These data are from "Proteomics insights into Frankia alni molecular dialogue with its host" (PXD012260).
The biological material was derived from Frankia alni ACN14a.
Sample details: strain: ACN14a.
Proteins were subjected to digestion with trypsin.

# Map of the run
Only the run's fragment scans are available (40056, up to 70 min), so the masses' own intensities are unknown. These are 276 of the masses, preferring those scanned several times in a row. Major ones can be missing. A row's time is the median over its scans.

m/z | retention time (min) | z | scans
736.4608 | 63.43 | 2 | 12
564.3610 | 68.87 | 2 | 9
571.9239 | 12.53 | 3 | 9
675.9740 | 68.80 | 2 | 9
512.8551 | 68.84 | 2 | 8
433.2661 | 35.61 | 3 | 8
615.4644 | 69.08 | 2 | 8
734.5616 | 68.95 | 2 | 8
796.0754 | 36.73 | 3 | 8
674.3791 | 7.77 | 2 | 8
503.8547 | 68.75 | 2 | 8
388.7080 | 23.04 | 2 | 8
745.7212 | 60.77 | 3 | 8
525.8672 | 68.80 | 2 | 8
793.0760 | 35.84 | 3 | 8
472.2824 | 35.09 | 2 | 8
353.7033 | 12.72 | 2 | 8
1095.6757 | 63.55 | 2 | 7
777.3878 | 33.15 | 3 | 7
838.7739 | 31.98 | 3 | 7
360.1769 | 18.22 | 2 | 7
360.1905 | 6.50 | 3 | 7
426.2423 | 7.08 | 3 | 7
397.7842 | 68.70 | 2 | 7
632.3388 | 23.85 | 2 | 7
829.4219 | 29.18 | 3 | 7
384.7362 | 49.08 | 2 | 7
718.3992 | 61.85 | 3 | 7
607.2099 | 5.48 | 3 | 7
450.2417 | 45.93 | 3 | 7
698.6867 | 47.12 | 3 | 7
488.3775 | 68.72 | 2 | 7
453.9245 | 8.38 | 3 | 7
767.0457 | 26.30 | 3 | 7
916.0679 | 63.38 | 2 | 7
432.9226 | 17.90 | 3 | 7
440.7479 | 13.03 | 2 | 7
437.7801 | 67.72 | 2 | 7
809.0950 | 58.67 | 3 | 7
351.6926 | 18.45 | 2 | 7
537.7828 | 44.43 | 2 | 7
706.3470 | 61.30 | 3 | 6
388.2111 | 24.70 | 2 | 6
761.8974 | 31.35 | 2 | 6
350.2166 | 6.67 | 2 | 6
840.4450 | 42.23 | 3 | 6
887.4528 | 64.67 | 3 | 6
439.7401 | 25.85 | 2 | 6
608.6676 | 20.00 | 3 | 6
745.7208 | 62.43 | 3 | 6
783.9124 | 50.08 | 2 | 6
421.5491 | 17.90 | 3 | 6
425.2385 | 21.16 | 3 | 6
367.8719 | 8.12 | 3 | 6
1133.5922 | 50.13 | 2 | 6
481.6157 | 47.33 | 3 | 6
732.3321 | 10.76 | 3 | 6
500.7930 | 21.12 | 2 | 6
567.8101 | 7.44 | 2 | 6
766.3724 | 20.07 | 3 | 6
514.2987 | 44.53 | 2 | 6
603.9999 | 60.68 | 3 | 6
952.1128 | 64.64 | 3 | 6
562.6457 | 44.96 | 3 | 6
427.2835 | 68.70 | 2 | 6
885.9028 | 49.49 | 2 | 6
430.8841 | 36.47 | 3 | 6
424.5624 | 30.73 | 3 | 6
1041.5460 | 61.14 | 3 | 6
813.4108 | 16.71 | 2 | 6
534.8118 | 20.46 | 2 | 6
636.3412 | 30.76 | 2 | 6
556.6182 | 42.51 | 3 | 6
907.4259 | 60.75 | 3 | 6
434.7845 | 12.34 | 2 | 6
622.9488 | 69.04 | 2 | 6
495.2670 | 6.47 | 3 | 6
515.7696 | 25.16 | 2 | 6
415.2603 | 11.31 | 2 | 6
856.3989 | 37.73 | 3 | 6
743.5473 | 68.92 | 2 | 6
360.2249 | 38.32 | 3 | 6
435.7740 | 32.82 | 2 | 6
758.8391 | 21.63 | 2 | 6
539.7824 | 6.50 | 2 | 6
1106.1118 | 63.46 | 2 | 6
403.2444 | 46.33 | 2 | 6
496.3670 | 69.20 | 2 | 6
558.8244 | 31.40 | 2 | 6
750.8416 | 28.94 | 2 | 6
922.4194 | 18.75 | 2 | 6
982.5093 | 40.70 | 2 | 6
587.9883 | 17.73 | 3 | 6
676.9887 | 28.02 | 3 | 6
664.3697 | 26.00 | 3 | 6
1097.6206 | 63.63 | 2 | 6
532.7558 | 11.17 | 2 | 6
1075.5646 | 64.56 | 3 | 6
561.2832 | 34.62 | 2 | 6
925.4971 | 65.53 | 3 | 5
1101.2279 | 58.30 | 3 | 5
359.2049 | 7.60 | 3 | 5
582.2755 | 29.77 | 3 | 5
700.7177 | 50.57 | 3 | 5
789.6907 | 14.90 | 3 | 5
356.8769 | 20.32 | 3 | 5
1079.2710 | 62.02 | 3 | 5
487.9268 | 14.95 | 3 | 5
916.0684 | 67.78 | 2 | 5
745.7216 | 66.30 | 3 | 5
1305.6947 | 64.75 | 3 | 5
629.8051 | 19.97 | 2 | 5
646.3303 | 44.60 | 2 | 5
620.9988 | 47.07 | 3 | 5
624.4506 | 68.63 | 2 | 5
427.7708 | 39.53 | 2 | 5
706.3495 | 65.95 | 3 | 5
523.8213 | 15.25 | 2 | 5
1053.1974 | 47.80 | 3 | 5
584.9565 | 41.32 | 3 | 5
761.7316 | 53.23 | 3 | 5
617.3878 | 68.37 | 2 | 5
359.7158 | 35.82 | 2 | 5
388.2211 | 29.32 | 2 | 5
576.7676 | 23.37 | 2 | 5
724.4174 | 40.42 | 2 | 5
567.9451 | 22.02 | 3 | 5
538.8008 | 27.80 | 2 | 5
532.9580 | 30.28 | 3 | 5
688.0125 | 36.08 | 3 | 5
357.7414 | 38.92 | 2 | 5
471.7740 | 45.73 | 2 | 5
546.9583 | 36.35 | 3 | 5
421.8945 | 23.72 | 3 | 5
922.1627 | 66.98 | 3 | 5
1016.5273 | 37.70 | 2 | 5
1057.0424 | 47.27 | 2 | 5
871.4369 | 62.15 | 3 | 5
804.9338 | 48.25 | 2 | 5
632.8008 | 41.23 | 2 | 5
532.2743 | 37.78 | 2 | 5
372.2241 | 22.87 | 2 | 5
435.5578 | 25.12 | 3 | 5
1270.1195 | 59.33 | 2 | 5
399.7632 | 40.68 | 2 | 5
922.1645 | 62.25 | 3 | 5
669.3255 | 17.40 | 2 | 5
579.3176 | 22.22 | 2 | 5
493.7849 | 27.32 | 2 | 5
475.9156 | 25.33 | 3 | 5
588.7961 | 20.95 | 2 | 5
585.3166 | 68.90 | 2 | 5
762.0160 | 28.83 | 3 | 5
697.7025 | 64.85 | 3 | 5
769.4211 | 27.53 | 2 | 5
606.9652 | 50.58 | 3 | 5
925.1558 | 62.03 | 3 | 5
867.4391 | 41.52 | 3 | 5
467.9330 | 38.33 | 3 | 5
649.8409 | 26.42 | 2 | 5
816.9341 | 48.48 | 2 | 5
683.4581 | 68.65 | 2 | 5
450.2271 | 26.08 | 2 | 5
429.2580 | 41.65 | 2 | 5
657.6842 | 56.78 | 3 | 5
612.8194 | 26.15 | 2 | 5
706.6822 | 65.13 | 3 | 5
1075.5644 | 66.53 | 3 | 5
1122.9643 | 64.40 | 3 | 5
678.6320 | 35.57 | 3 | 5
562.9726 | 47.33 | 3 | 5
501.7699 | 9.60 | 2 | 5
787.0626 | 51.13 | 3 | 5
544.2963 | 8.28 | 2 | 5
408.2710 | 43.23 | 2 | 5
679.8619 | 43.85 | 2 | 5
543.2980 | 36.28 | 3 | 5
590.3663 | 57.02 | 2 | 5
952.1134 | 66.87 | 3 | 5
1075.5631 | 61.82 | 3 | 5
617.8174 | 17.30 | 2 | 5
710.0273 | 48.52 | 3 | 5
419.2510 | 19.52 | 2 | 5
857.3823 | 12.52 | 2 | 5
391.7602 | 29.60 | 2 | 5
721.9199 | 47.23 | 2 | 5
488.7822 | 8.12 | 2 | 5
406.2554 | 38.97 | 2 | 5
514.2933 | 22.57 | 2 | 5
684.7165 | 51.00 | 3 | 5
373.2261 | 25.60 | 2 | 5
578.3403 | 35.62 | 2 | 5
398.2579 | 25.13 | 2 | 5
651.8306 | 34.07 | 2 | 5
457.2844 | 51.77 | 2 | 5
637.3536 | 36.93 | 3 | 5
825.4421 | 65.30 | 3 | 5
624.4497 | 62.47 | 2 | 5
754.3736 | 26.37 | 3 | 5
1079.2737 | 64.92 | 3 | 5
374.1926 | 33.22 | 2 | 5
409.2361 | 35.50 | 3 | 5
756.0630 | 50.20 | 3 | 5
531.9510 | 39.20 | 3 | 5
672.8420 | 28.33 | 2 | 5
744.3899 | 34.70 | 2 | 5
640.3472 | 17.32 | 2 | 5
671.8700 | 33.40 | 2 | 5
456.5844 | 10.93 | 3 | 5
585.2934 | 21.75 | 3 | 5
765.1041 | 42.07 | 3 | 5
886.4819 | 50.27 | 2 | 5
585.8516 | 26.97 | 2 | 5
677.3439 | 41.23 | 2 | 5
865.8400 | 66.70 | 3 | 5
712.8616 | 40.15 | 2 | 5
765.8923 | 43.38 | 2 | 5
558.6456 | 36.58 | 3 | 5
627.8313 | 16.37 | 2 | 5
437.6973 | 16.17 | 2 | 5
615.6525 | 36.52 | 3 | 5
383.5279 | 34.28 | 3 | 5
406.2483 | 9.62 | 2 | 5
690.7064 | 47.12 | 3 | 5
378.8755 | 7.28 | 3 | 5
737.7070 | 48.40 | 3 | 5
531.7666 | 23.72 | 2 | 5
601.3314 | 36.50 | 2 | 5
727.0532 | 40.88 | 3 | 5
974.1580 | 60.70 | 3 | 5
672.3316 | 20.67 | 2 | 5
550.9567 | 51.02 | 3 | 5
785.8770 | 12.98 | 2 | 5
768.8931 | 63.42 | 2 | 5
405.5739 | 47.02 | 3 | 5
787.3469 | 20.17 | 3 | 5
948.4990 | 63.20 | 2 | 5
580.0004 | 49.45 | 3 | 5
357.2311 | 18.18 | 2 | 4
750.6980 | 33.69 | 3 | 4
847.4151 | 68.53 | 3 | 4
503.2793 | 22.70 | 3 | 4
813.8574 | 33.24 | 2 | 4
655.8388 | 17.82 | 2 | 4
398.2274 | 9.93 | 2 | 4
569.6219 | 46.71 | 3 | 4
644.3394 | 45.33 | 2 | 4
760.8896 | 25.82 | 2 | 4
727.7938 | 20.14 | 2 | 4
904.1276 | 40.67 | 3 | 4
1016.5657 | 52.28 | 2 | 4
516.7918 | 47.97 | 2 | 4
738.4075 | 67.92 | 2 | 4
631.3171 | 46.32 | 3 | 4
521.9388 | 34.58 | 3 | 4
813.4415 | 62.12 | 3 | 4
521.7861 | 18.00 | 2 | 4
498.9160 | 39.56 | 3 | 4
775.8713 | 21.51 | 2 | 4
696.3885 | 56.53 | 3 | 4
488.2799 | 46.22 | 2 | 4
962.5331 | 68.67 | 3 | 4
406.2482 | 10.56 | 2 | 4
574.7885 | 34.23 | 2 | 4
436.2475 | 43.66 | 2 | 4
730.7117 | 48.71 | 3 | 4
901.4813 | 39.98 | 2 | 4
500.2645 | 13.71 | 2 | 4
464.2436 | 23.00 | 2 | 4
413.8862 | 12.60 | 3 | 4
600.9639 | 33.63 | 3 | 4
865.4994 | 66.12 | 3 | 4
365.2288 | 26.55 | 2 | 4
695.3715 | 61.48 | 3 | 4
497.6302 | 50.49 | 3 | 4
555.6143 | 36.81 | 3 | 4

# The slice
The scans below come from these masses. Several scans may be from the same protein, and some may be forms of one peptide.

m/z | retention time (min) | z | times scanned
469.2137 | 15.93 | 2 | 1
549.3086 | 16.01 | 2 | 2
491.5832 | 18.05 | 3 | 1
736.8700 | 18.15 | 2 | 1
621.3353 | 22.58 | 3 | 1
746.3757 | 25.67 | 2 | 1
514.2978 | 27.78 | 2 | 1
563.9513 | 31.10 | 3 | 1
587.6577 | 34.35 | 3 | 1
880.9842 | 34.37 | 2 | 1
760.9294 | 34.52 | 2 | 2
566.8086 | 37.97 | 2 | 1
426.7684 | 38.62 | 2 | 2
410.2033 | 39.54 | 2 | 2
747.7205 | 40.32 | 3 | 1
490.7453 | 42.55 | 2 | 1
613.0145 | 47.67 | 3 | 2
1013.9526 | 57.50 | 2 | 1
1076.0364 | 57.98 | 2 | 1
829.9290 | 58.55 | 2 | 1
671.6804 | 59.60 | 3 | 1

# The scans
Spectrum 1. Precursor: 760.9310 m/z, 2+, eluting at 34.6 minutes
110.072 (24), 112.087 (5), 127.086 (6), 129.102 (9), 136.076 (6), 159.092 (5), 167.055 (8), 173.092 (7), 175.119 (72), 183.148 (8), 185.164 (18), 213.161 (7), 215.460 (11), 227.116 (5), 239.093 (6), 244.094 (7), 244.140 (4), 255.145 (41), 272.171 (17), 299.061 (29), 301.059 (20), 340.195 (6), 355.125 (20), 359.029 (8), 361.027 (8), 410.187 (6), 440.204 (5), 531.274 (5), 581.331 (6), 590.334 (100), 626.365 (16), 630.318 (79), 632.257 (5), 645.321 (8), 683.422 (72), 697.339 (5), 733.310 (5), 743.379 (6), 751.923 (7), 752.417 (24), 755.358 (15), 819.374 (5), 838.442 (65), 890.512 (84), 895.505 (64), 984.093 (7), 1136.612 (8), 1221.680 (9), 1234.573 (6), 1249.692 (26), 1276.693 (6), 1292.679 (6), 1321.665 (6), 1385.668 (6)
Top hit: LVEQRPDGLAGLPR, probability 0.99
Peak annotations:
112.087: Imm-R-NH3
175.119: y1
185.164: a2
213.161: b2
255.145: y2-NH3
272.171: y2
581.331: y11-H2O++
590.334: y11++
626.365: b5
683.422: y7
751.923: precursor-H2O++
752.417: precursor-NH3++
838.442: b7
895.505: y9
1136.612: b11
1249.692: b12

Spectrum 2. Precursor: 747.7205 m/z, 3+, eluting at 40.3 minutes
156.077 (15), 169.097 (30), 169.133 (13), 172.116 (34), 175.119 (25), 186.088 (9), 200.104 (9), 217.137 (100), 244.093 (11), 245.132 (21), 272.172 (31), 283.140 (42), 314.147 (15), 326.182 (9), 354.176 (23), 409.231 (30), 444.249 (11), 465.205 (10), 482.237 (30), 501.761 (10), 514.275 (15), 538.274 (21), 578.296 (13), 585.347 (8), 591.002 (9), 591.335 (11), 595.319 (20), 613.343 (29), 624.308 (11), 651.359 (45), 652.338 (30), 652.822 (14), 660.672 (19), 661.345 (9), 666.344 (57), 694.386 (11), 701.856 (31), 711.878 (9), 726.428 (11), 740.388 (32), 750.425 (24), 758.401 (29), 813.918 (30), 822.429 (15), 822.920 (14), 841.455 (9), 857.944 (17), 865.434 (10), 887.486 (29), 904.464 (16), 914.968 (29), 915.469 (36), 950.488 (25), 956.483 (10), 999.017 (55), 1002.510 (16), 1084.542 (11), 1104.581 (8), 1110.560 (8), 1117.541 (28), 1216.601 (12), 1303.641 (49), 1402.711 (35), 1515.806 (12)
Top hit: MLPANAQIVSVDDHVIEHPR, probability 0.99
Peak annotations:
169.097: int PA
175.119: y1
186.088: int AN
200.104: int AQ
217.137: a2
245.132: b2
272.172: y2
283.140: int PAN
314.147: int NAQ
326.182: y5++
354.176: int PANA
409.231: y3
444.249: y7++
482.237: int PANAQ
501.761: y8++
538.274: y4
595.319: int PANAQI
651.359: y5
666.344: y18+++
701.856: y12++
750.425: y6
758.401: y13++
813.918: y14-NH3++
822.429: y14++
857.944: y15++
887.486: y7
914.968: y16++
915.469: y16++ isotope
950.488: y17++
999.017: y18++
1002.510: y8
1117.541: y9
1216.601: y10
1303.641: y11
1402.711: y12
1515.806: y13

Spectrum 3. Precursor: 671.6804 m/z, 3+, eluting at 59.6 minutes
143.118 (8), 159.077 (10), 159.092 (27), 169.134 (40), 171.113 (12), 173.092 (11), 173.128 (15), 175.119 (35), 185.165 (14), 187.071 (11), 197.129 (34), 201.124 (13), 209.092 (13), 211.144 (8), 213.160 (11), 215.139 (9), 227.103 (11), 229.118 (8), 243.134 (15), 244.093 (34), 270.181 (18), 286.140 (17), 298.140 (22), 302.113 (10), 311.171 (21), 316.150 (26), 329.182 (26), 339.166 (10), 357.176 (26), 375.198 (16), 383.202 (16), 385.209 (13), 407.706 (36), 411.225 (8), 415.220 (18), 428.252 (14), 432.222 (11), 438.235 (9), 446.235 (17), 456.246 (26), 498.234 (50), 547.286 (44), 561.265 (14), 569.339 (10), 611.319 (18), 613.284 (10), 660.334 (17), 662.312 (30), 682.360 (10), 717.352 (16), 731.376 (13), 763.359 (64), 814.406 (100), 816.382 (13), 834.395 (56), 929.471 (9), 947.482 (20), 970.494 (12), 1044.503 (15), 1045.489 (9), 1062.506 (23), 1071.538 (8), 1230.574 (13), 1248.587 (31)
Top hit: ADGLVIPVWDLATDTAAER, probability 0.99
Peak annotations:
143.118: int GL-CO
159.077: a2
159.092: Imm-W
169.134: int PV-CO
171.113: int GL
173.092: int AT
175.119: y1
185.165: int LV-CO
187.071: b2
197.129: int PV
201.124: int DL-CO
211.144: int IP
213.160: int LV
229.118: int DL
244.093: b3
270.181: int GLV
286.140: int DGL
302.113: int WD
329.182: a4
339.166: b4-H2O
357.176: b4
375.198: y3
385.209: int DGLV
428.252: a5
438.235: b5-H2O
446.235: y4
456.246: b5
498.234: int PVWD
547.286: y5
611.319: int PVWDL
662.312: y6
682.360: int PVWDLA
763.359: y7
816.382: y8-H2O
834.395: y8
929.471: y9-H2O
947.482: y9
1044.503: y10-H2O
1045.489: y10-NH3
1062.506: y10
1230.574: y11-H2O
1248.587: y11

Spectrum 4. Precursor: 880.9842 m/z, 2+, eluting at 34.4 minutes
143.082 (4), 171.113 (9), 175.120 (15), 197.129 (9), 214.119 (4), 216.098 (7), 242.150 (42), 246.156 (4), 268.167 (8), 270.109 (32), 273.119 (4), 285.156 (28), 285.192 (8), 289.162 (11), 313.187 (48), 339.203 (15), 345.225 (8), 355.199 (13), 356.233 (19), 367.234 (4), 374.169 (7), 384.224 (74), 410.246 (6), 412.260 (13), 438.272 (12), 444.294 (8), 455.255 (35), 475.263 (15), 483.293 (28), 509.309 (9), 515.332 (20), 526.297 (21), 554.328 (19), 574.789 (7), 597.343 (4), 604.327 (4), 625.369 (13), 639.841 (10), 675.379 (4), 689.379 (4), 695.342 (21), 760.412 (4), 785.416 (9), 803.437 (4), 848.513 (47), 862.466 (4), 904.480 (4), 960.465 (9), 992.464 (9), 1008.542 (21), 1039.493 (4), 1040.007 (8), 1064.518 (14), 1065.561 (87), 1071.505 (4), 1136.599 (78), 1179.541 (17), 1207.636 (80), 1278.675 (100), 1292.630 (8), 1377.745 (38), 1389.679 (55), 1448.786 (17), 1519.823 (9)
Top hit: AAVAAVAAAGC[Carbamidomethyl]PHVAVVAR, probability 0.99
Peak annotations:
143.082: b2
171.113: int AV
175.120: y1
214.119: int AAA
242.150: b3
246.156: y2
285.192: a4
313.187: b4
345.225: y3
384.224: b5
444.294: y4
483.293: b6
515.332: y5
554.328: b7
604.327: y12++
625.369: b8
639.841: y13++
689.379: y14++
760.412: y16++
848.513: y8
1008.542: y9
1065.561: y10
1136.599: y11
1207.636: y12
1278.675: y13
1377.745: y14
1448.786: y15
1519.823: y16
Likely co-fragmented peptide: SANTPLDC[Carbamidomethyl]TQTVSVGGR [z=2] - b3 273.119, y3 289.162, b4 374.169, y5 475.263, y7 675.379, y8 803.437, y9 904.480, y10 1064.518, y11 1179.541, y12 1292.630, y13 1389.679

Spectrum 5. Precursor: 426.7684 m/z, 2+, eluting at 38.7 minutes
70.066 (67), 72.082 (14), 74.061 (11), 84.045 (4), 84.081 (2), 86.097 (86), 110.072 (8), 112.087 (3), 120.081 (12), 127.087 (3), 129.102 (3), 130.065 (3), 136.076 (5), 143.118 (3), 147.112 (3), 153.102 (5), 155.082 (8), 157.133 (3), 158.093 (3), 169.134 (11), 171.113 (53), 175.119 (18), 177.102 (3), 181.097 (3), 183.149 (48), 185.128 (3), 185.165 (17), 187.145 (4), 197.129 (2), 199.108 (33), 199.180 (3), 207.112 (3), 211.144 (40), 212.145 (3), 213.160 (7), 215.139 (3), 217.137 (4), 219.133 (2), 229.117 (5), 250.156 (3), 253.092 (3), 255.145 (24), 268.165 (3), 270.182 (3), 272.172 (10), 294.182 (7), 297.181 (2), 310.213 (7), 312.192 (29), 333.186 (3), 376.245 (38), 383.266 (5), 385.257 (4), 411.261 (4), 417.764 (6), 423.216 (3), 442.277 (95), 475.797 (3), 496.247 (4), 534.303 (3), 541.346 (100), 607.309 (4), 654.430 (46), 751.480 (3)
Top hit: TPLVGLPR, probability 0.99
Peak annotations:
70.066: Imm-P
72.082: Imm-V
74.061: a1
86.097: Imm-L/I
112.087: Imm-R-NH3
158.093: y1-NH3
171.113: a2
175.119: y1
181.097: b2-H2O
183.149: int PL-CO
185.165: int LV-CO
199.108: b2
211.144: int PL
213.160: int LV
255.145: y2-NH3
268.165: int GLP
270.182: int LVG
272.172: y2
294.182: b3-H2O
310.213: int PLV
312.192: b3
376.245: y7++
383.266: a4
385.257: y3
411.261: b4
417.764: precursor-H2O++
442.277: y4
541.346: y5
654.430: y6
751.480: y7

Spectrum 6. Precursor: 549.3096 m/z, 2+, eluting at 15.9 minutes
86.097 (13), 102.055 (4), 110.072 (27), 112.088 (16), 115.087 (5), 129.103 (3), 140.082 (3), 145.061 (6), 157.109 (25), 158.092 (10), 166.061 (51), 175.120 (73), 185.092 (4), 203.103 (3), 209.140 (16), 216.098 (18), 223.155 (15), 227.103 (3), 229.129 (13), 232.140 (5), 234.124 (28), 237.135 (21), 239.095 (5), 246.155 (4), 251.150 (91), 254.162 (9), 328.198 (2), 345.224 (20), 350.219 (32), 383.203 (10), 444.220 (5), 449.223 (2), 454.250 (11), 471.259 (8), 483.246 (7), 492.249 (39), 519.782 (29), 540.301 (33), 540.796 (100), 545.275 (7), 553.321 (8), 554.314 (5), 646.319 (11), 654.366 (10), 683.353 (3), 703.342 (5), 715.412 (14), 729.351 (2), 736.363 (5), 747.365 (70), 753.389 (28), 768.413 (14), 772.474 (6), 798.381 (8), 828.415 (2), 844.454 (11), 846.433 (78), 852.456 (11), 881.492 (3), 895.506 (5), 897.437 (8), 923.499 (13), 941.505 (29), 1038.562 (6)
Top hit: RPEAVAEVAR, probability 0.90
Peak annotations:
102.055: Imm-E
112.088: Imm-R-NH3
157.109: y1-H2O
158.092: y1-NH3
175.120: y1
229.129: y2-NH3
237.135: b2-NH3
246.155: y2
254.162: b2
328.198: y3-NH3
345.224: y3
383.203: b3
454.250: b4
471.259: y9++
540.301: precursor-H2O++
540.796: precursor-NH3++
715.412: y7
736.363: b7-NH3
753.389: b7
844.454: y8
852.456: b8
895.506: a9
923.499: b9
941.505: y9
Likely co-fragmented peptide: IHVTTTGPDR [z=2] - b2 251.150, b3 350.219, y4 444.220, y6 646.319, y7 747.365, y8 846.433

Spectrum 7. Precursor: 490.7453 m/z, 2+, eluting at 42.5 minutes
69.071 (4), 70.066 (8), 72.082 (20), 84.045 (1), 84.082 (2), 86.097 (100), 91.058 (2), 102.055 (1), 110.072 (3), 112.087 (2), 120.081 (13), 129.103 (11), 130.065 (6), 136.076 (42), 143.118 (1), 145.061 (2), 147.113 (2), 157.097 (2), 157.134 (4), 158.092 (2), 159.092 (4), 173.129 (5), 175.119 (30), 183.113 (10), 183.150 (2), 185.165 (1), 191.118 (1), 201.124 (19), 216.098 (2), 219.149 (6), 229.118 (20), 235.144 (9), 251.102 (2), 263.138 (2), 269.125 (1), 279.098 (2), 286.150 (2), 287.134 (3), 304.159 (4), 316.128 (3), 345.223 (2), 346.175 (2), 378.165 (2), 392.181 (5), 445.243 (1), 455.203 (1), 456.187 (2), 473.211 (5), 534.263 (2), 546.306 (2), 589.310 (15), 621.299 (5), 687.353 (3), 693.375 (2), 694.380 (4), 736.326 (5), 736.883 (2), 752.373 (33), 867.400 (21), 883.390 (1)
Top hit: IDYVWER, probability 0.99
Peak annotations:
72.082: Imm-V
84.045: Imm-E-H2O
86.097: Imm-L/I
102.055: Imm-E
112.087: Imm-R-NH3
136.076: Imm-Y
158.092: y1-NH3
159.092: Imm-W
175.119: y1
201.124: a2
229.118: b2
235.144: int YV-CO
251.102: int DY-CO
263.138: int YV
279.098: int DY
286.150: y2-H2O
287.134: y2-NH3
304.159: y2
316.128: int WE
378.165: int DYV
392.181: b3
473.211: y3-NH3
589.310: y4
752.373: y5
867.400: y6

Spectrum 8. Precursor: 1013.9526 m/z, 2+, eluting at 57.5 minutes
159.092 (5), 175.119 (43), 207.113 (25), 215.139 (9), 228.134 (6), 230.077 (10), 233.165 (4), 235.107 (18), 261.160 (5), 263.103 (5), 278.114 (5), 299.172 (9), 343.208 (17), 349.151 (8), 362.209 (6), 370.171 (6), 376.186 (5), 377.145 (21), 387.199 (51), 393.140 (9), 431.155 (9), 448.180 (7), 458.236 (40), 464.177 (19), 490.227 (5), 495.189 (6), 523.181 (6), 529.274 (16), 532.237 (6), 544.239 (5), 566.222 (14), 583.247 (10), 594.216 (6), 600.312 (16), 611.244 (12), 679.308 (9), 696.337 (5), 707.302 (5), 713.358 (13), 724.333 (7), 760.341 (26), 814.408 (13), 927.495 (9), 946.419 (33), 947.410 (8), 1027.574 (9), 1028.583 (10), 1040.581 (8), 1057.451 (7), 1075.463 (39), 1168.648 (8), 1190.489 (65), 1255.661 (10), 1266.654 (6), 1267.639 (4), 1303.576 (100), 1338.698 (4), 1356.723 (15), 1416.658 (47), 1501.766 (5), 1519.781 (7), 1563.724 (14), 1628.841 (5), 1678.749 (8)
Top hit: AYNDFILDEWC[Carbamidomethyl]AAAPDR, probability 0.99
Peak annotations:
159.092: Imm-W
175.119: y1
207.113: a2
230.077: int ND
233.165: int FI-CO
235.107: b2
261.160: int FI
263.103: int DF
278.114: int YN
349.151: b3
370.171: y3-NH3
376.186: int DFI
377.145: int NDF
387.199: y3
393.140: int YND
431.155: int DEW
458.236: y4
464.177: b4
490.227: int NDFI
529.274: y5
544.239: int LDEW
583.247: a5
594.216: b5-NH3
600.312: y6
611.244: b5
696.337: a6
707.302: b6-NH3
724.333: b6
760.341: y7
946.419: y8
1057.451: y9-H2O
1075.463: y9
1190.489: y10
1303.576: y11
1416.658: y12
1563.724: y13
1678.749: y14
Likely co-fragmented peptide: GVAAVDGVDLTPGMLALAAQR [z=2] - b3 228.134, b4 299.172, y10 1027.574, y13 1356.723

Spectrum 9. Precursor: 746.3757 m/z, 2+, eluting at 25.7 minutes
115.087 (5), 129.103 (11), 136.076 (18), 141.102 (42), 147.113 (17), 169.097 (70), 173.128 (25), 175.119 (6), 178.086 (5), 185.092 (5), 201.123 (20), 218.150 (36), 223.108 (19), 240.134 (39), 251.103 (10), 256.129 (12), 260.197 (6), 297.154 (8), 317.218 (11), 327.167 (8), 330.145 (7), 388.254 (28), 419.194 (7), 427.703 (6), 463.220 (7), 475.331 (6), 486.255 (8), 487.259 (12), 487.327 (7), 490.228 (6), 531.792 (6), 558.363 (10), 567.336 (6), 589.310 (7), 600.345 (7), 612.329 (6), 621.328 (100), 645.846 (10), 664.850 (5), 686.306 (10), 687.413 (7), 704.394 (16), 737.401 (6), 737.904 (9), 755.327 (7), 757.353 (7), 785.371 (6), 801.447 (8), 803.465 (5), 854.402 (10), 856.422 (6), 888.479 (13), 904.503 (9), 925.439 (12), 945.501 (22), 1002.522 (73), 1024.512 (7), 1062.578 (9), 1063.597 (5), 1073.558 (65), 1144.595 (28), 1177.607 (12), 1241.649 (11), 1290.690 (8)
Top hit: YSPAAGGSNEAVAVAK, probability 0.99
Peak annotations:
129.103: y1-H2O
136.076: Imm-Y
141.102: int PA-CO
147.113: y1
169.097: int PA
185.092: int SP
201.123: y2-NH3
218.150: y2
223.108: a2
240.134: int PAA
251.103: b2
256.129: int SPA
297.154: int PAAG
317.218: y3
327.167: int SPAA
330.145: b3-H2O
388.254: y4
419.194: b4
487.327: y5
490.228: b5
558.363: y6
612.329: y14-H2O++
621.328: y14++
664.850: y15++
801.447: y8
888.479: y9
945.501: y10
1002.522: y11
1073.558: y12
1144.595: y13
1241.649: y14

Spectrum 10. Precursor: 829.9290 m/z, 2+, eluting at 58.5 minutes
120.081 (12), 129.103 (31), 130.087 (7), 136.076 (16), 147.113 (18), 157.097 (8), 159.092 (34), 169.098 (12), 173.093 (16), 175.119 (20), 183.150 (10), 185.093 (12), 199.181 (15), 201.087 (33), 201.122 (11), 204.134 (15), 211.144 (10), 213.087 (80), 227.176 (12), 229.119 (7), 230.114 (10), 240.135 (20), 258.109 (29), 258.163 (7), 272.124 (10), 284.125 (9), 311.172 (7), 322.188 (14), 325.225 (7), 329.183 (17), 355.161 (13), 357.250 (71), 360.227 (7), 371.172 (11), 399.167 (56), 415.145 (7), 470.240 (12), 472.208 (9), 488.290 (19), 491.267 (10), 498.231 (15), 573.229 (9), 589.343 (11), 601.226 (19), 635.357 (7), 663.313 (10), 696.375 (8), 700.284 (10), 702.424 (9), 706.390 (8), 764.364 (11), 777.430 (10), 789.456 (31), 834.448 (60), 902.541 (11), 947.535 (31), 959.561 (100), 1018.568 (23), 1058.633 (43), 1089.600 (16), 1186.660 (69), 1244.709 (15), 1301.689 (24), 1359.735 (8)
Top hit: SDPDWVGLSLTMPLK, probability 0.99
Peak annotations:
129.103: y1-H2O
130.087: y1-NH3
147.113: y1
159.092: Imm-W
272.124: a3
357.250: y3
399.167: int PDW
415.145: b4
488.290: y4
573.229: a5
589.343: y5
601.226: b5
702.424: y6
789.456: y7
902.541: y8
959.561: y9
1058.633: y10
1244.709: y11
1359.735: y12
Likely co-fragmented peptide: ILSDLGLC[Carbamidomethyl]YEVVEC[Carbamidomethyl]ATGDMGVGK [z=3] - y2 204.134, b2 227.176, y4 360.227, y5 491.267, y7 663.313, y8 764.364

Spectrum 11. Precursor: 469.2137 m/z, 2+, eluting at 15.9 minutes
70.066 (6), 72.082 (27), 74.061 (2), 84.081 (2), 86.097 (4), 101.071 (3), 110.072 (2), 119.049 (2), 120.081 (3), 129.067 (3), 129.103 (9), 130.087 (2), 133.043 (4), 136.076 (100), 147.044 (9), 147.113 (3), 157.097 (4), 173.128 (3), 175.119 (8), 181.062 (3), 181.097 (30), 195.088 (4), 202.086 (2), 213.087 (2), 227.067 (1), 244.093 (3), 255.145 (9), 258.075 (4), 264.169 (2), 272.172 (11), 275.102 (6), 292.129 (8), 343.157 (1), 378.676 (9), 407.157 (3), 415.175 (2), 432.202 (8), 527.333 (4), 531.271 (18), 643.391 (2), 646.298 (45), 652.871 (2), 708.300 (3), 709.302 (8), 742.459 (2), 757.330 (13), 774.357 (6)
Top hit: YQDVC[Carbamidomethyl]PR, probability 0.99
Peak annotations:
70.066: Imm-P
72.082: Imm-V
101.071: Imm-Q
133.043: Imm-C(cam)
136.076: Imm-Y
175.119: y1
244.093: int QD
255.145: y2-NH3
272.172: y2
275.102: b2-NH3
292.129: b2
378.676: y6-H2O++
407.157: b3
415.175: y3-NH3
432.202: y3
531.271: y4
646.298: y5
757.330: y6-NH3
774.357: y6

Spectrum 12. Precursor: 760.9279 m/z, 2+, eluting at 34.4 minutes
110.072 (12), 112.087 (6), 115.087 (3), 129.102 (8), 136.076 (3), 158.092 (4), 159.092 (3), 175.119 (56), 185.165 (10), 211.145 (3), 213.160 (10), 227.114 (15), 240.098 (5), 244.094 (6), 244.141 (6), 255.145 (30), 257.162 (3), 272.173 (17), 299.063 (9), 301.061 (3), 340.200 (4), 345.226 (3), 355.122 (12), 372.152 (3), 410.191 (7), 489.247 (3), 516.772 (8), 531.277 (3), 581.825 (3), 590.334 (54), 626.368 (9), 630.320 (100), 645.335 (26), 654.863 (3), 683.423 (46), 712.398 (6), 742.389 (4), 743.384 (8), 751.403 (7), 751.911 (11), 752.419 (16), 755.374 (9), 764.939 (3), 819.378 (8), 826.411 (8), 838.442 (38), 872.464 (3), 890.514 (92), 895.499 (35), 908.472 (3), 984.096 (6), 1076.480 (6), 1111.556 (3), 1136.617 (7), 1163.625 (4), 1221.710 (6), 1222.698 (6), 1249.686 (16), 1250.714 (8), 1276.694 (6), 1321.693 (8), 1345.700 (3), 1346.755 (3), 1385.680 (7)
Same precursor as scan 1 and at about the same time. Shared peaks include scan 1's b7, b11, b12, y1, y2, y7, y9 and y11++.
Top hit: LVEQRPDGLAGLPR, probability 0.99
Peak annotations:
112.087: Imm-R-NH3
158.092: y1-NH3
175.119: y1
185.165: a2
211.145: int LP
213.160: b2
255.145: y2-NH3
272.173: y2
581.825: y11-NH3++
590.334: y11++
626.368: b5
654.863: y12++
683.423: y7
751.911: precursor-H2O++
752.419: precursor-NH3++
838.442: b7
895.499: y9
1136.617: b11
1249.686: b12
1346.755: b13

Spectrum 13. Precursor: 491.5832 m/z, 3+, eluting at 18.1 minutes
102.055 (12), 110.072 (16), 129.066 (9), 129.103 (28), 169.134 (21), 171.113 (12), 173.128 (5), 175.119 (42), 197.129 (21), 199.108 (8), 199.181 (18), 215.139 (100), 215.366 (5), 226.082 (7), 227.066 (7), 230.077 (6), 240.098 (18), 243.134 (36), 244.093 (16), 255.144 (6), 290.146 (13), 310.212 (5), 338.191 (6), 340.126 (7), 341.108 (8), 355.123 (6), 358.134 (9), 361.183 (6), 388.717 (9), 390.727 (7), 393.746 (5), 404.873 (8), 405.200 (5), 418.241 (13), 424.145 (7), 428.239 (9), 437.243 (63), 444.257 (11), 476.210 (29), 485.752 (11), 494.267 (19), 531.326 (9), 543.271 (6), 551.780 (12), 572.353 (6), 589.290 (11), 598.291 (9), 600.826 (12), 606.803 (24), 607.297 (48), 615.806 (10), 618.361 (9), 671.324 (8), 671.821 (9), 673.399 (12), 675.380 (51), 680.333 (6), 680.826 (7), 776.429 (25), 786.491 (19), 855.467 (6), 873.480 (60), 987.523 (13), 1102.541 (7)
Top hit: LEQDNPTGSIKDR, probability 0.99
Peak annotations:
102.055: Imm-E
171.113: int PT-CO
175.119: y1
199.108: int PT
215.139: a2
230.077: int DN
243.134: b2
244.093: int QD
290.146: y2
338.191: y6++
358.134: int QDN
388.717: y7++
418.241: y3
428.239: y8-H2O++
437.243: y8++
485.752: y9-NH3++
494.267: y9++
531.326: y4
543.271: y10-NH3++
551.780: y10++
606.803: y11-H2O++
607.297: y11-NH3++
615.806: y11++
618.361: y5
671.324: y12-H2O++
671.821: y12-NH3++
675.380: y6
680.333: y12++
776.429: y7
855.467: y8-H2O
873.480: y8
987.523: y9
1102.541: y10

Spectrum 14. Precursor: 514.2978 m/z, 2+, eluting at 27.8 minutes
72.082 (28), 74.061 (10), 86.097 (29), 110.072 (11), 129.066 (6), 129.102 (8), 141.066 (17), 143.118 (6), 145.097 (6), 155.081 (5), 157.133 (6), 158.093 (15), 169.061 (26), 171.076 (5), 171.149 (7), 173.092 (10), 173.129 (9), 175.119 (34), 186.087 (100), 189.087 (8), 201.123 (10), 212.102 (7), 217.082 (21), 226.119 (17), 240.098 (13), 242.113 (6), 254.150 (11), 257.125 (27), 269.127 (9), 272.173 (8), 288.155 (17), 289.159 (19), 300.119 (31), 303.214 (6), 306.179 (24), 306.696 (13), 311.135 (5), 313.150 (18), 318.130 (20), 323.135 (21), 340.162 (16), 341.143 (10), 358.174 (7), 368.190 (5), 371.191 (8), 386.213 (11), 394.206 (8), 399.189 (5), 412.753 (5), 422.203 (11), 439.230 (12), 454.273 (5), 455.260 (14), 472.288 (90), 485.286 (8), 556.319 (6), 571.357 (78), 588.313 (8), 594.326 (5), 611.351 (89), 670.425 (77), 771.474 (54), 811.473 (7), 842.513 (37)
Top hit: ANATVVPTVR, probability 0.99
Peak annotations:
72.082: Imm-V
74.061: Imm-T
145.097: int AT-CO
155.081: int AT-H2O
158.093: a2
169.061: b2-NH3
173.092: int AT
173.129: int TV-CO
175.119: y1
186.087: b2
201.123: int TV
240.098: b3-NH3
257.125: b3
340.162: b4-H2O
341.143: b4-NH3
358.174: b4
412.753: y8-H2O++
439.230: b5-H2O
455.260: y4-NH3
472.288: y4
571.357: y5
670.425: y6
771.474: y7
842.513: y8

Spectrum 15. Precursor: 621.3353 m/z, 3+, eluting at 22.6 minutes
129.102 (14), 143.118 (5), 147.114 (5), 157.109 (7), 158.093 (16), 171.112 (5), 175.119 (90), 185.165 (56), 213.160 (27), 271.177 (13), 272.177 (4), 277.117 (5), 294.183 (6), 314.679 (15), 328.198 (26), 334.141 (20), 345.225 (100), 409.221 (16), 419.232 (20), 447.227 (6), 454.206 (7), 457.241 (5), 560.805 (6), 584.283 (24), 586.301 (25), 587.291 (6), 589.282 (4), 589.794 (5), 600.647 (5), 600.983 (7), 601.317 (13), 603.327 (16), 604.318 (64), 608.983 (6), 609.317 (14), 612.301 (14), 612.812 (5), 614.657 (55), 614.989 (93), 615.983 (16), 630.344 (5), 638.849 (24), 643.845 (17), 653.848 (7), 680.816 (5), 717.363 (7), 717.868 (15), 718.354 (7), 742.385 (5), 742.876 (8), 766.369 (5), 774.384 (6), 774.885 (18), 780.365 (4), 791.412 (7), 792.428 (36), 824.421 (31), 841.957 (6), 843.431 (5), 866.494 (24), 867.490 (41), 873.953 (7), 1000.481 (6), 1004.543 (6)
Top hit: unassigned

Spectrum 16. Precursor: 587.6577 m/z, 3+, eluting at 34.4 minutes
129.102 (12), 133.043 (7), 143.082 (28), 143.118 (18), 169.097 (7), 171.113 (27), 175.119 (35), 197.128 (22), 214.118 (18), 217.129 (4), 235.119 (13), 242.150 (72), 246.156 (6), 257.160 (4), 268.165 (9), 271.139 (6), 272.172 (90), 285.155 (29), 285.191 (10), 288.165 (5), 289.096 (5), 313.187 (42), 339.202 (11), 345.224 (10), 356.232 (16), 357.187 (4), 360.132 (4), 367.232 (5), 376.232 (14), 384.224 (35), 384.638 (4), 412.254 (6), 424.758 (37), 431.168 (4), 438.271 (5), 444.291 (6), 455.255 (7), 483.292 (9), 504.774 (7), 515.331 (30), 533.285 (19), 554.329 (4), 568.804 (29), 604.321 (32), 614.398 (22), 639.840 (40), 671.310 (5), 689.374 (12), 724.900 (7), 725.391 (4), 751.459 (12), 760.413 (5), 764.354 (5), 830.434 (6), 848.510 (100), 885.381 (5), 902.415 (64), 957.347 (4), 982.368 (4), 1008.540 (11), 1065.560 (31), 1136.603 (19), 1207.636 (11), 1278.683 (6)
The same neutral mass as scan 4, in a different charge state and at about the same time. The peaks in common include scan 4's y10, y11, y12, y12++, y13, y13++, y14++ and y16++.
Top hit: AAVAAVAAAGC[Carbamidomethyl]PHVAVVAR, probability 0.99
Peak annotations:
133.043: Imm-C(cam)
143.082: b2
143.118: int AV-CO
171.113: int AV
175.119: y1
214.118: int AAA
235.119: int PH
242.150: b3
246.156: y2
271.139: int AAAG
285.191: a4
289.096: int AGC[Carbamidomethyl]
313.187: b4
345.224: y3
356.232: a5
360.132: int AAGC[Carbamidomethyl]
376.232: y7++
384.224: b5
424.758: y8++
444.291: y4
483.292: b6
504.774: y9++
515.331: y5
533.285: y10++
554.329: b7
568.804: y11++
604.321: y12++
614.398: y6
639.840: y13++
689.374: y14++
724.900: y15++
751.459: y7
760.413: y16++
848.510: y8
1008.540: y9
1065.560: y10
1136.603: y11
1207.636: y12
1278.683: y13

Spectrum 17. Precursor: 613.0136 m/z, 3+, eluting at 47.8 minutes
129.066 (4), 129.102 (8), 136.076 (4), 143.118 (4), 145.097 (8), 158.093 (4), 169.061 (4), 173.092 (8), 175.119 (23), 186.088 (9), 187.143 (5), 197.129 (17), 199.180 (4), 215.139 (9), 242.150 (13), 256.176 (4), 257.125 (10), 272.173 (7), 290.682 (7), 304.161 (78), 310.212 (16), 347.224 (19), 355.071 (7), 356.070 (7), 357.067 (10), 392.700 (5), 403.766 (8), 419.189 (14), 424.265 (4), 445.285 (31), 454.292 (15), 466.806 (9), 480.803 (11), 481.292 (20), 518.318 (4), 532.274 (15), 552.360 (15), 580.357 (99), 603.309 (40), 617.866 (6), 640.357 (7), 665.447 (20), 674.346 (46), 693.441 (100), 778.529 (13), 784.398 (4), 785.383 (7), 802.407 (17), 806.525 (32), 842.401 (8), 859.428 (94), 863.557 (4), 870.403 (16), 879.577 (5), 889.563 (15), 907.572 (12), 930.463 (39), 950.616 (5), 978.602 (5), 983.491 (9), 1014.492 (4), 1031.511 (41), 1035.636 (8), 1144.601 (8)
Top hit: RVPAGVLLTAGQAALDER, probability 0.99
Peak annotations:
129.066: int AG
145.097: int TA-CO
158.093: y1-NH3
173.092: int TA
175.119: y1
186.088: int GQ
187.143: int LT-CO
197.129: int VP
215.139: int LT
256.176: b2
257.125: int AGQ
290.682: b6++
304.161: y2
347.224: b7++
392.700: y7-H2O++
403.766: b8++
419.189: y3
424.265: b4
445.285: b9-H2O++
454.292: b9++
480.803: b10-H2O++
481.292: b5
518.318: b11++
532.274: y4
552.360: a6
580.357: b6
603.309: y5
617.866: b13++
665.447: a7
674.346: y6
693.441: b7
778.529: a8
784.398: y7-H2O
785.383: y7-NH3
802.407: y7
806.525: b8
842.401: y8-NH3
859.428: y8
879.577: a9
889.563: b9-H2O
907.572: b9
930.463: y9
950.616: a10
978.602: b10
1014.492: y10-NH3
1031.511: y10
1035.636: b11
1144.601: y11

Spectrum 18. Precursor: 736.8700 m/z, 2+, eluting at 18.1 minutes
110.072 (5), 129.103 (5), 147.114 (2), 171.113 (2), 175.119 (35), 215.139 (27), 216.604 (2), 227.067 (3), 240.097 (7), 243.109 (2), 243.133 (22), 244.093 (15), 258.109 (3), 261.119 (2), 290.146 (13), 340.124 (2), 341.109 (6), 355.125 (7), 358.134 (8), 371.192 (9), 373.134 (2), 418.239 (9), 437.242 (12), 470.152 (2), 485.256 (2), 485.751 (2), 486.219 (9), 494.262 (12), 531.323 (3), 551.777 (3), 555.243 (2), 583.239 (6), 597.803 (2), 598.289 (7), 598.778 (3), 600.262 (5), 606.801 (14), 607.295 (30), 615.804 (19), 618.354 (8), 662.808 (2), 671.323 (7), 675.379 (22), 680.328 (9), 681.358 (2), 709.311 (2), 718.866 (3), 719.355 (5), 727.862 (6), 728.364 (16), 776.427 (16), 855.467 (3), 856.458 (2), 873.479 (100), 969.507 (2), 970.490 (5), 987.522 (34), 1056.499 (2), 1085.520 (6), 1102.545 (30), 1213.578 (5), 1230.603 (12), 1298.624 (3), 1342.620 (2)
Same neutral mass as scan 13, at another charge and at about the same time. Shared peaks include scan 13's y8, y8++, y9, y9++, y10, y10++, y11++ and y12++.
Top hit: LEQDNPTGSIKDR, probability 0.99
Peak annotations:
175.119: y1
215.139: a2
240.097: int EQ-H2O
243.133: b2
244.093: int QD
258.109: int EQ
290.146: y2
355.125: int EQD-H2O
358.134: int QDN
371.192: b3
373.134: int EQD
418.239: y3
437.242: y8++
485.256: y9-H2O++
485.751: y9-NH3++
486.219: b4
494.262: y9++
531.323: y4
551.777: y10++
583.239: b5-NH3
600.262: b5
606.801: y11-H2O++
607.295: y11-NH3++
615.804: y11++
618.354: y5
671.323: y12-H2O++
675.379: y6
680.328: y12++
727.862: precursor-H2O++
776.427: y7
855.467: y8-H2O
856.458: y8-NH3
873.479: y8
969.507: y9-H2O
970.490: y9-NH3
987.522: y9
1085.520: y10-NH3
1102.545: y10
1213.578: y11-NH3
1230.603: y11
1298.624: b12
1342.620: y12-NH3

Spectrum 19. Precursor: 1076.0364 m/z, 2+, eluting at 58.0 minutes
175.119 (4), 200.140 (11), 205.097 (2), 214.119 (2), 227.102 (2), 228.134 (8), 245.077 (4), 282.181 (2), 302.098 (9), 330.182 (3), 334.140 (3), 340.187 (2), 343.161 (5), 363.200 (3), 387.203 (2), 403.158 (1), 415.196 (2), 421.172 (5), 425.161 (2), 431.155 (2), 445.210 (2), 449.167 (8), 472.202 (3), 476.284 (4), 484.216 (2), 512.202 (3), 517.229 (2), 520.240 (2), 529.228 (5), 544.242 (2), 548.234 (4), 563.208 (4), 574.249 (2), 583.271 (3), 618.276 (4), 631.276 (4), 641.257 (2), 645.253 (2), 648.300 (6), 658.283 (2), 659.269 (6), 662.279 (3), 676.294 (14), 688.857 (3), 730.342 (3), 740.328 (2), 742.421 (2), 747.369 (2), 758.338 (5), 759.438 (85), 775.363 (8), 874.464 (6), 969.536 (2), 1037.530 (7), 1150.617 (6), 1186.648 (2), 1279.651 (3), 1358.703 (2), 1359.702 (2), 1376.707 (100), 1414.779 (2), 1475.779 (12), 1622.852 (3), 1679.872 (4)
Top hit: NIDEGFVPELYDPSVLTSR, probability 0.99
Peak annotations:
175.119: y1
200.140: a2
205.097: int GF
227.102: int PE
228.134: b2
245.077: int DE
302.098: int DEG
334.140: int EGF
340.187: int PEL
343.161: b3
363.200: y3
449.167: int DEGF
472.202: b4
476.284: y4
512.202: b5-NH3
529.228: b5
618.276: int PELYD
648.300: a6
658.283: b6-H2O
659.269: b6-NH3
676.294: b6
688.857: y12++
747.369: a7
758.338: b7-NH3
759.438: y7
775.363: b7
874.464: y8
1037.530: y9
1150.617: y10
1279.651: y11
1358.703: y12-H2O
1359.702: y12-H2O isotope
1376.707: y12
1475.779: y13
1622.852: y14
1679.872: y15

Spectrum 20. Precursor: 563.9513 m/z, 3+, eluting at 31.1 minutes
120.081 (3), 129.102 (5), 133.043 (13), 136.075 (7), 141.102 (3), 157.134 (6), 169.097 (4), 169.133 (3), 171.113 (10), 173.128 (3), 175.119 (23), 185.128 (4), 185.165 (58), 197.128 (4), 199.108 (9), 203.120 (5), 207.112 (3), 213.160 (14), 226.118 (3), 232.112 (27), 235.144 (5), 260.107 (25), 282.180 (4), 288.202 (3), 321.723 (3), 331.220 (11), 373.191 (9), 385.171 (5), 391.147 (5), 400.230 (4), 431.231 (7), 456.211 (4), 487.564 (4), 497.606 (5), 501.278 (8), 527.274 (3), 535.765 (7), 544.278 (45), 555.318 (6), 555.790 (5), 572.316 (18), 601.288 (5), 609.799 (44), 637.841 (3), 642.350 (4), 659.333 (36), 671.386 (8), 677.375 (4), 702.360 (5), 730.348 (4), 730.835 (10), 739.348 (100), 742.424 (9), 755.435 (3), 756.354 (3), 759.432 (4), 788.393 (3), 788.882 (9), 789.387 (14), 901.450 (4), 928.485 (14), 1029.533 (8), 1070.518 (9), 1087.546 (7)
Top hit: LVC[Carbamidomethyl]VMPENTSVERR, probability 0.99
Peak annotations:
133.043: Imm-C(cam)
175.119: y1
185.165: a2
213.160: b2
232.112: int VC[Carbamidomethyl]-CO
260.107: int VC[Carbamidomethyl]
331.220: y2
373.191: b3
391.147: int C[Carbamidomethyl]VM
431.231: y7++
535.765: y9-NH3++
544.278: y9++
601.288: y10-NH3++
609.799: y10++
659.333: y11++
730.348: y12-H2O++
730.835: y12-NH3++
739.348: y12++
788.882: y13++
789.387: y13++ isotope
1070.518: y9-NH3
1087.546: y9

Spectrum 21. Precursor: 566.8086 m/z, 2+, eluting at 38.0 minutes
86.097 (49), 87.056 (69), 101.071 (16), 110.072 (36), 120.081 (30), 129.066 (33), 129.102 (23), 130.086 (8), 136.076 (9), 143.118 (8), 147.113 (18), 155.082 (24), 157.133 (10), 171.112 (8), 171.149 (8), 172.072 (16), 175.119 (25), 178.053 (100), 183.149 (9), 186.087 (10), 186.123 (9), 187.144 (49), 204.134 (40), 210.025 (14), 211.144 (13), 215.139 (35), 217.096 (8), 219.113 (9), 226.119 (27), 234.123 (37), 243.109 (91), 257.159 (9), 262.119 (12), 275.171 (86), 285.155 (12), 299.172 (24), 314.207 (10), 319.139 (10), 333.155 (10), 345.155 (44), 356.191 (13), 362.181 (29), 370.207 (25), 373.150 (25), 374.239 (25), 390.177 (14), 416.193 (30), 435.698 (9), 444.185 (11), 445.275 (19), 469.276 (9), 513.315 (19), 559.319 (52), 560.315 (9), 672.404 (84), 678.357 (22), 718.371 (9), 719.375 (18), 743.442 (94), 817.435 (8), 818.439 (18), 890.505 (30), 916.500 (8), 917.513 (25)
Top hit: AGNFALNAVAGK, probability 0.99
Peak annotations:
86.097: Imm-L/I
87.056: Imm-N
101.071: a2
120.081: Imm-F
129.066: b2
129.102: y1-H2O
130.086: y1-NH3
143.118: int AV-CO
147.113: y1
171.112: int AV
172.072: int GN
186.087: int NA
186.123: y2-H2O
204.134: y2
219.113: int FA
234.123: int NF-CO
243.109: b3
257.159: y3-H2O
262.119: int NF
275.171: y3
285.155: int NAV
299.172: int ALN
319.139: int GNF
333.155: int NFA
356.191: int NAVA
362.181: a4
370.207: int ALNA
373.150: b4-NH3
374.239: y4
390.177: b4
444.185: b5-NH3
445.275: y5
559.319: y6
672.404: y7
743.442: y8
890.505: y9

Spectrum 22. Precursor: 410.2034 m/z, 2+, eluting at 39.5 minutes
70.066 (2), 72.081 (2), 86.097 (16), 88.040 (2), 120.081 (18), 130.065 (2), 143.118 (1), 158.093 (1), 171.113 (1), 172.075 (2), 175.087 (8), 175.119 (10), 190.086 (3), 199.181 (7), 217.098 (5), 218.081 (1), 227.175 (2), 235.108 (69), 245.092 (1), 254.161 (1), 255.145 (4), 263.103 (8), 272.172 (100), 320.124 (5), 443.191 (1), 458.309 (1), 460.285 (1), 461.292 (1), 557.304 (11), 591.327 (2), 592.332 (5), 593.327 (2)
Top hit: DFGLDPR, probability 0.98
Peak annotations:
70.066: Imm-P
86.097: Imm-L/I
88.040: a1
120.081: Imm-F
143.118: int GL-CO
158.093: y1-NH3
171.113: int GL
175.119: y1
235.108: a2
245.092: b2-H2O
254.161: y2-H2O
255.145: y2-NH3
263.103: b2
272.172: y2
320.124: b3
557.304: y5

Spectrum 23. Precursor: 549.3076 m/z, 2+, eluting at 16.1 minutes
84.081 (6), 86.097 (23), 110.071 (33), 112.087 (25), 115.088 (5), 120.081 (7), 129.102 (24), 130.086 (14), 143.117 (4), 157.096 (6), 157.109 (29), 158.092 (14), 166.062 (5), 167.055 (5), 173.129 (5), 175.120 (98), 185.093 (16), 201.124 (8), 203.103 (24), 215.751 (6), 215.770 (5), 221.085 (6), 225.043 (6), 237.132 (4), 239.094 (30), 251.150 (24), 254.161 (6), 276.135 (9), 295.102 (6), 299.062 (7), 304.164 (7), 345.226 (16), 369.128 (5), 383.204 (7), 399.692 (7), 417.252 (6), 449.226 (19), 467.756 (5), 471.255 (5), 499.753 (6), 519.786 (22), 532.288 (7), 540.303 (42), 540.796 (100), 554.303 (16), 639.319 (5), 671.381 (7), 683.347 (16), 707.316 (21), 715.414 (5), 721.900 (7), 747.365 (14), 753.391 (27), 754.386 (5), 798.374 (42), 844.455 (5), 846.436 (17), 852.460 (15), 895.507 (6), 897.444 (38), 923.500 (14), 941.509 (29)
The same precursor as scan 6 and at about the same time. Shared peaks include that scan's b8, b9, y1, y3, y7, y8, y9 and y9++.
Top hit: RPEAVAEVAR, probability 0.99
Peak annotations:
112.087: Imm-R-NH3
157.109: y1-H2O
158.092: y1-NH3
175.120: y1
237.132: b2-NH3
254.161: b2
304.164: b6-NH3++
345.226: y3
383.204: b3
471.255: y9++
540.303: precursor-H2O++
540.796: precursor-NH3++
715.414: y7
753.391: b7
844.455: y8
852.460: b8
895.507: a9
923.500: b9
941.509: y9
Likely co-fragmented peptide: TTVDEHLER [z=2] - b2 203.103, y4 554.303, y5 683.347, y6 798.374, y7 897.444

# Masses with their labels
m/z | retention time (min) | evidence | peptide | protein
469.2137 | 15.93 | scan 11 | YQDVC[Carbamidomethyl]PR | Amidohydrolase-related domain-containing protein (Q0RKS4)
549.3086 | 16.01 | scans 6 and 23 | RPEAVAEVAR | aroE
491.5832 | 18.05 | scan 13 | LEQDNPTGSIKDR | cysM
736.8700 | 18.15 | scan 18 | LEQDNPTGSIKDR | cysM
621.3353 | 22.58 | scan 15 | unlabelled | -
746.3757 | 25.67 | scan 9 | YSPAAGGSNEAVAVAK | cysM
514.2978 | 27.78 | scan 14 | ANATVVPTVR | DUF5926 domain-containing protein (Q0RB45)
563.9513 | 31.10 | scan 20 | LVC[Carbamidomethyl]VMPENTSVERR | cysM
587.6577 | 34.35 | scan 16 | AAVAAVAAAGC[Carbamidomethyl]PHVAVVAR | aroE
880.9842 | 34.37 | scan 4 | AAVAAVAAAGC[Carbamidomethyl]PHVAVVAR | aroE
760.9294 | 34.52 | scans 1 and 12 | LVEQRPDGLAGLPR | DUF5926 domain-containing protein (Q0RB45)
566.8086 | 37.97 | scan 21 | AGNFALNAVAGK | Amidohydrolase-related domain-containing protein (Q0RKS4)
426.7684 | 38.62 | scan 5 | TPLVGLPR | cysM
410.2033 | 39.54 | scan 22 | DFGLDPR | Amidohydrolase-related domain-containing protein (Q0RKS4)
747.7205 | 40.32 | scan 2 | MLPANAQIVSVDDHVIEHPR | Amidohydrolase-related domain-containing protein (Q0RKS4)
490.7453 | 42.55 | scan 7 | IDYVWER | Amidohydrolase-related domain-containing protein (Q0RKS4)
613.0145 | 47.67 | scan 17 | RVPAGVLLTAGQAALDER | aroE
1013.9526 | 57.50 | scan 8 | AYNDFILDEWC[Carbamidomethyl]AAAPDR | Amidohydrolase-related domain-containing protein (Q0RKS4)
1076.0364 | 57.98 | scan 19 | NIDEGFVPELYDPSVLTSR | cysM
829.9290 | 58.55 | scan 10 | SDPDWVGLSLTMPLK | aroE
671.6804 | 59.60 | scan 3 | ADGLVIPVWDLATDTAAER | DUF5926 domain-containing protein (Q0RB45)

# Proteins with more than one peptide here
- Scans 1, 3, 12 and 14: 3 peptides of DUF5926 domain-containing protein (FRAAL6720, Q0RB45). These scans cover residues 93-106, 148-157 and 246-264 of its 305 residues.
- Scans 2, 7, 8, 11, 21 and 22: 6 peptides of Amidohydrolase-related domain-containing protein (FRAAL3237, Q0RKS4). These scans cover residues 1-20, 30-36, 54-65, 69-75, 131-147 and 280-286 of its 379 residues.
- Scans 4, 6, 10, 16, 17 and 23: 4 peptides of Shikimate 5-dehydrogenase (aroE, Q0RF68). These scans cover residues 47-61, 129-157 and 253-270 of its 287 residues.
- Scans 5, 9, 13, 18, 19 and 20: 5 peptides of O-phosphoserine sulfhydrylase (cysM, Q0RQL8). These scans cover residues 13-20, 33-45, 89-102, 114-129 and 213-231 of its 315 residues.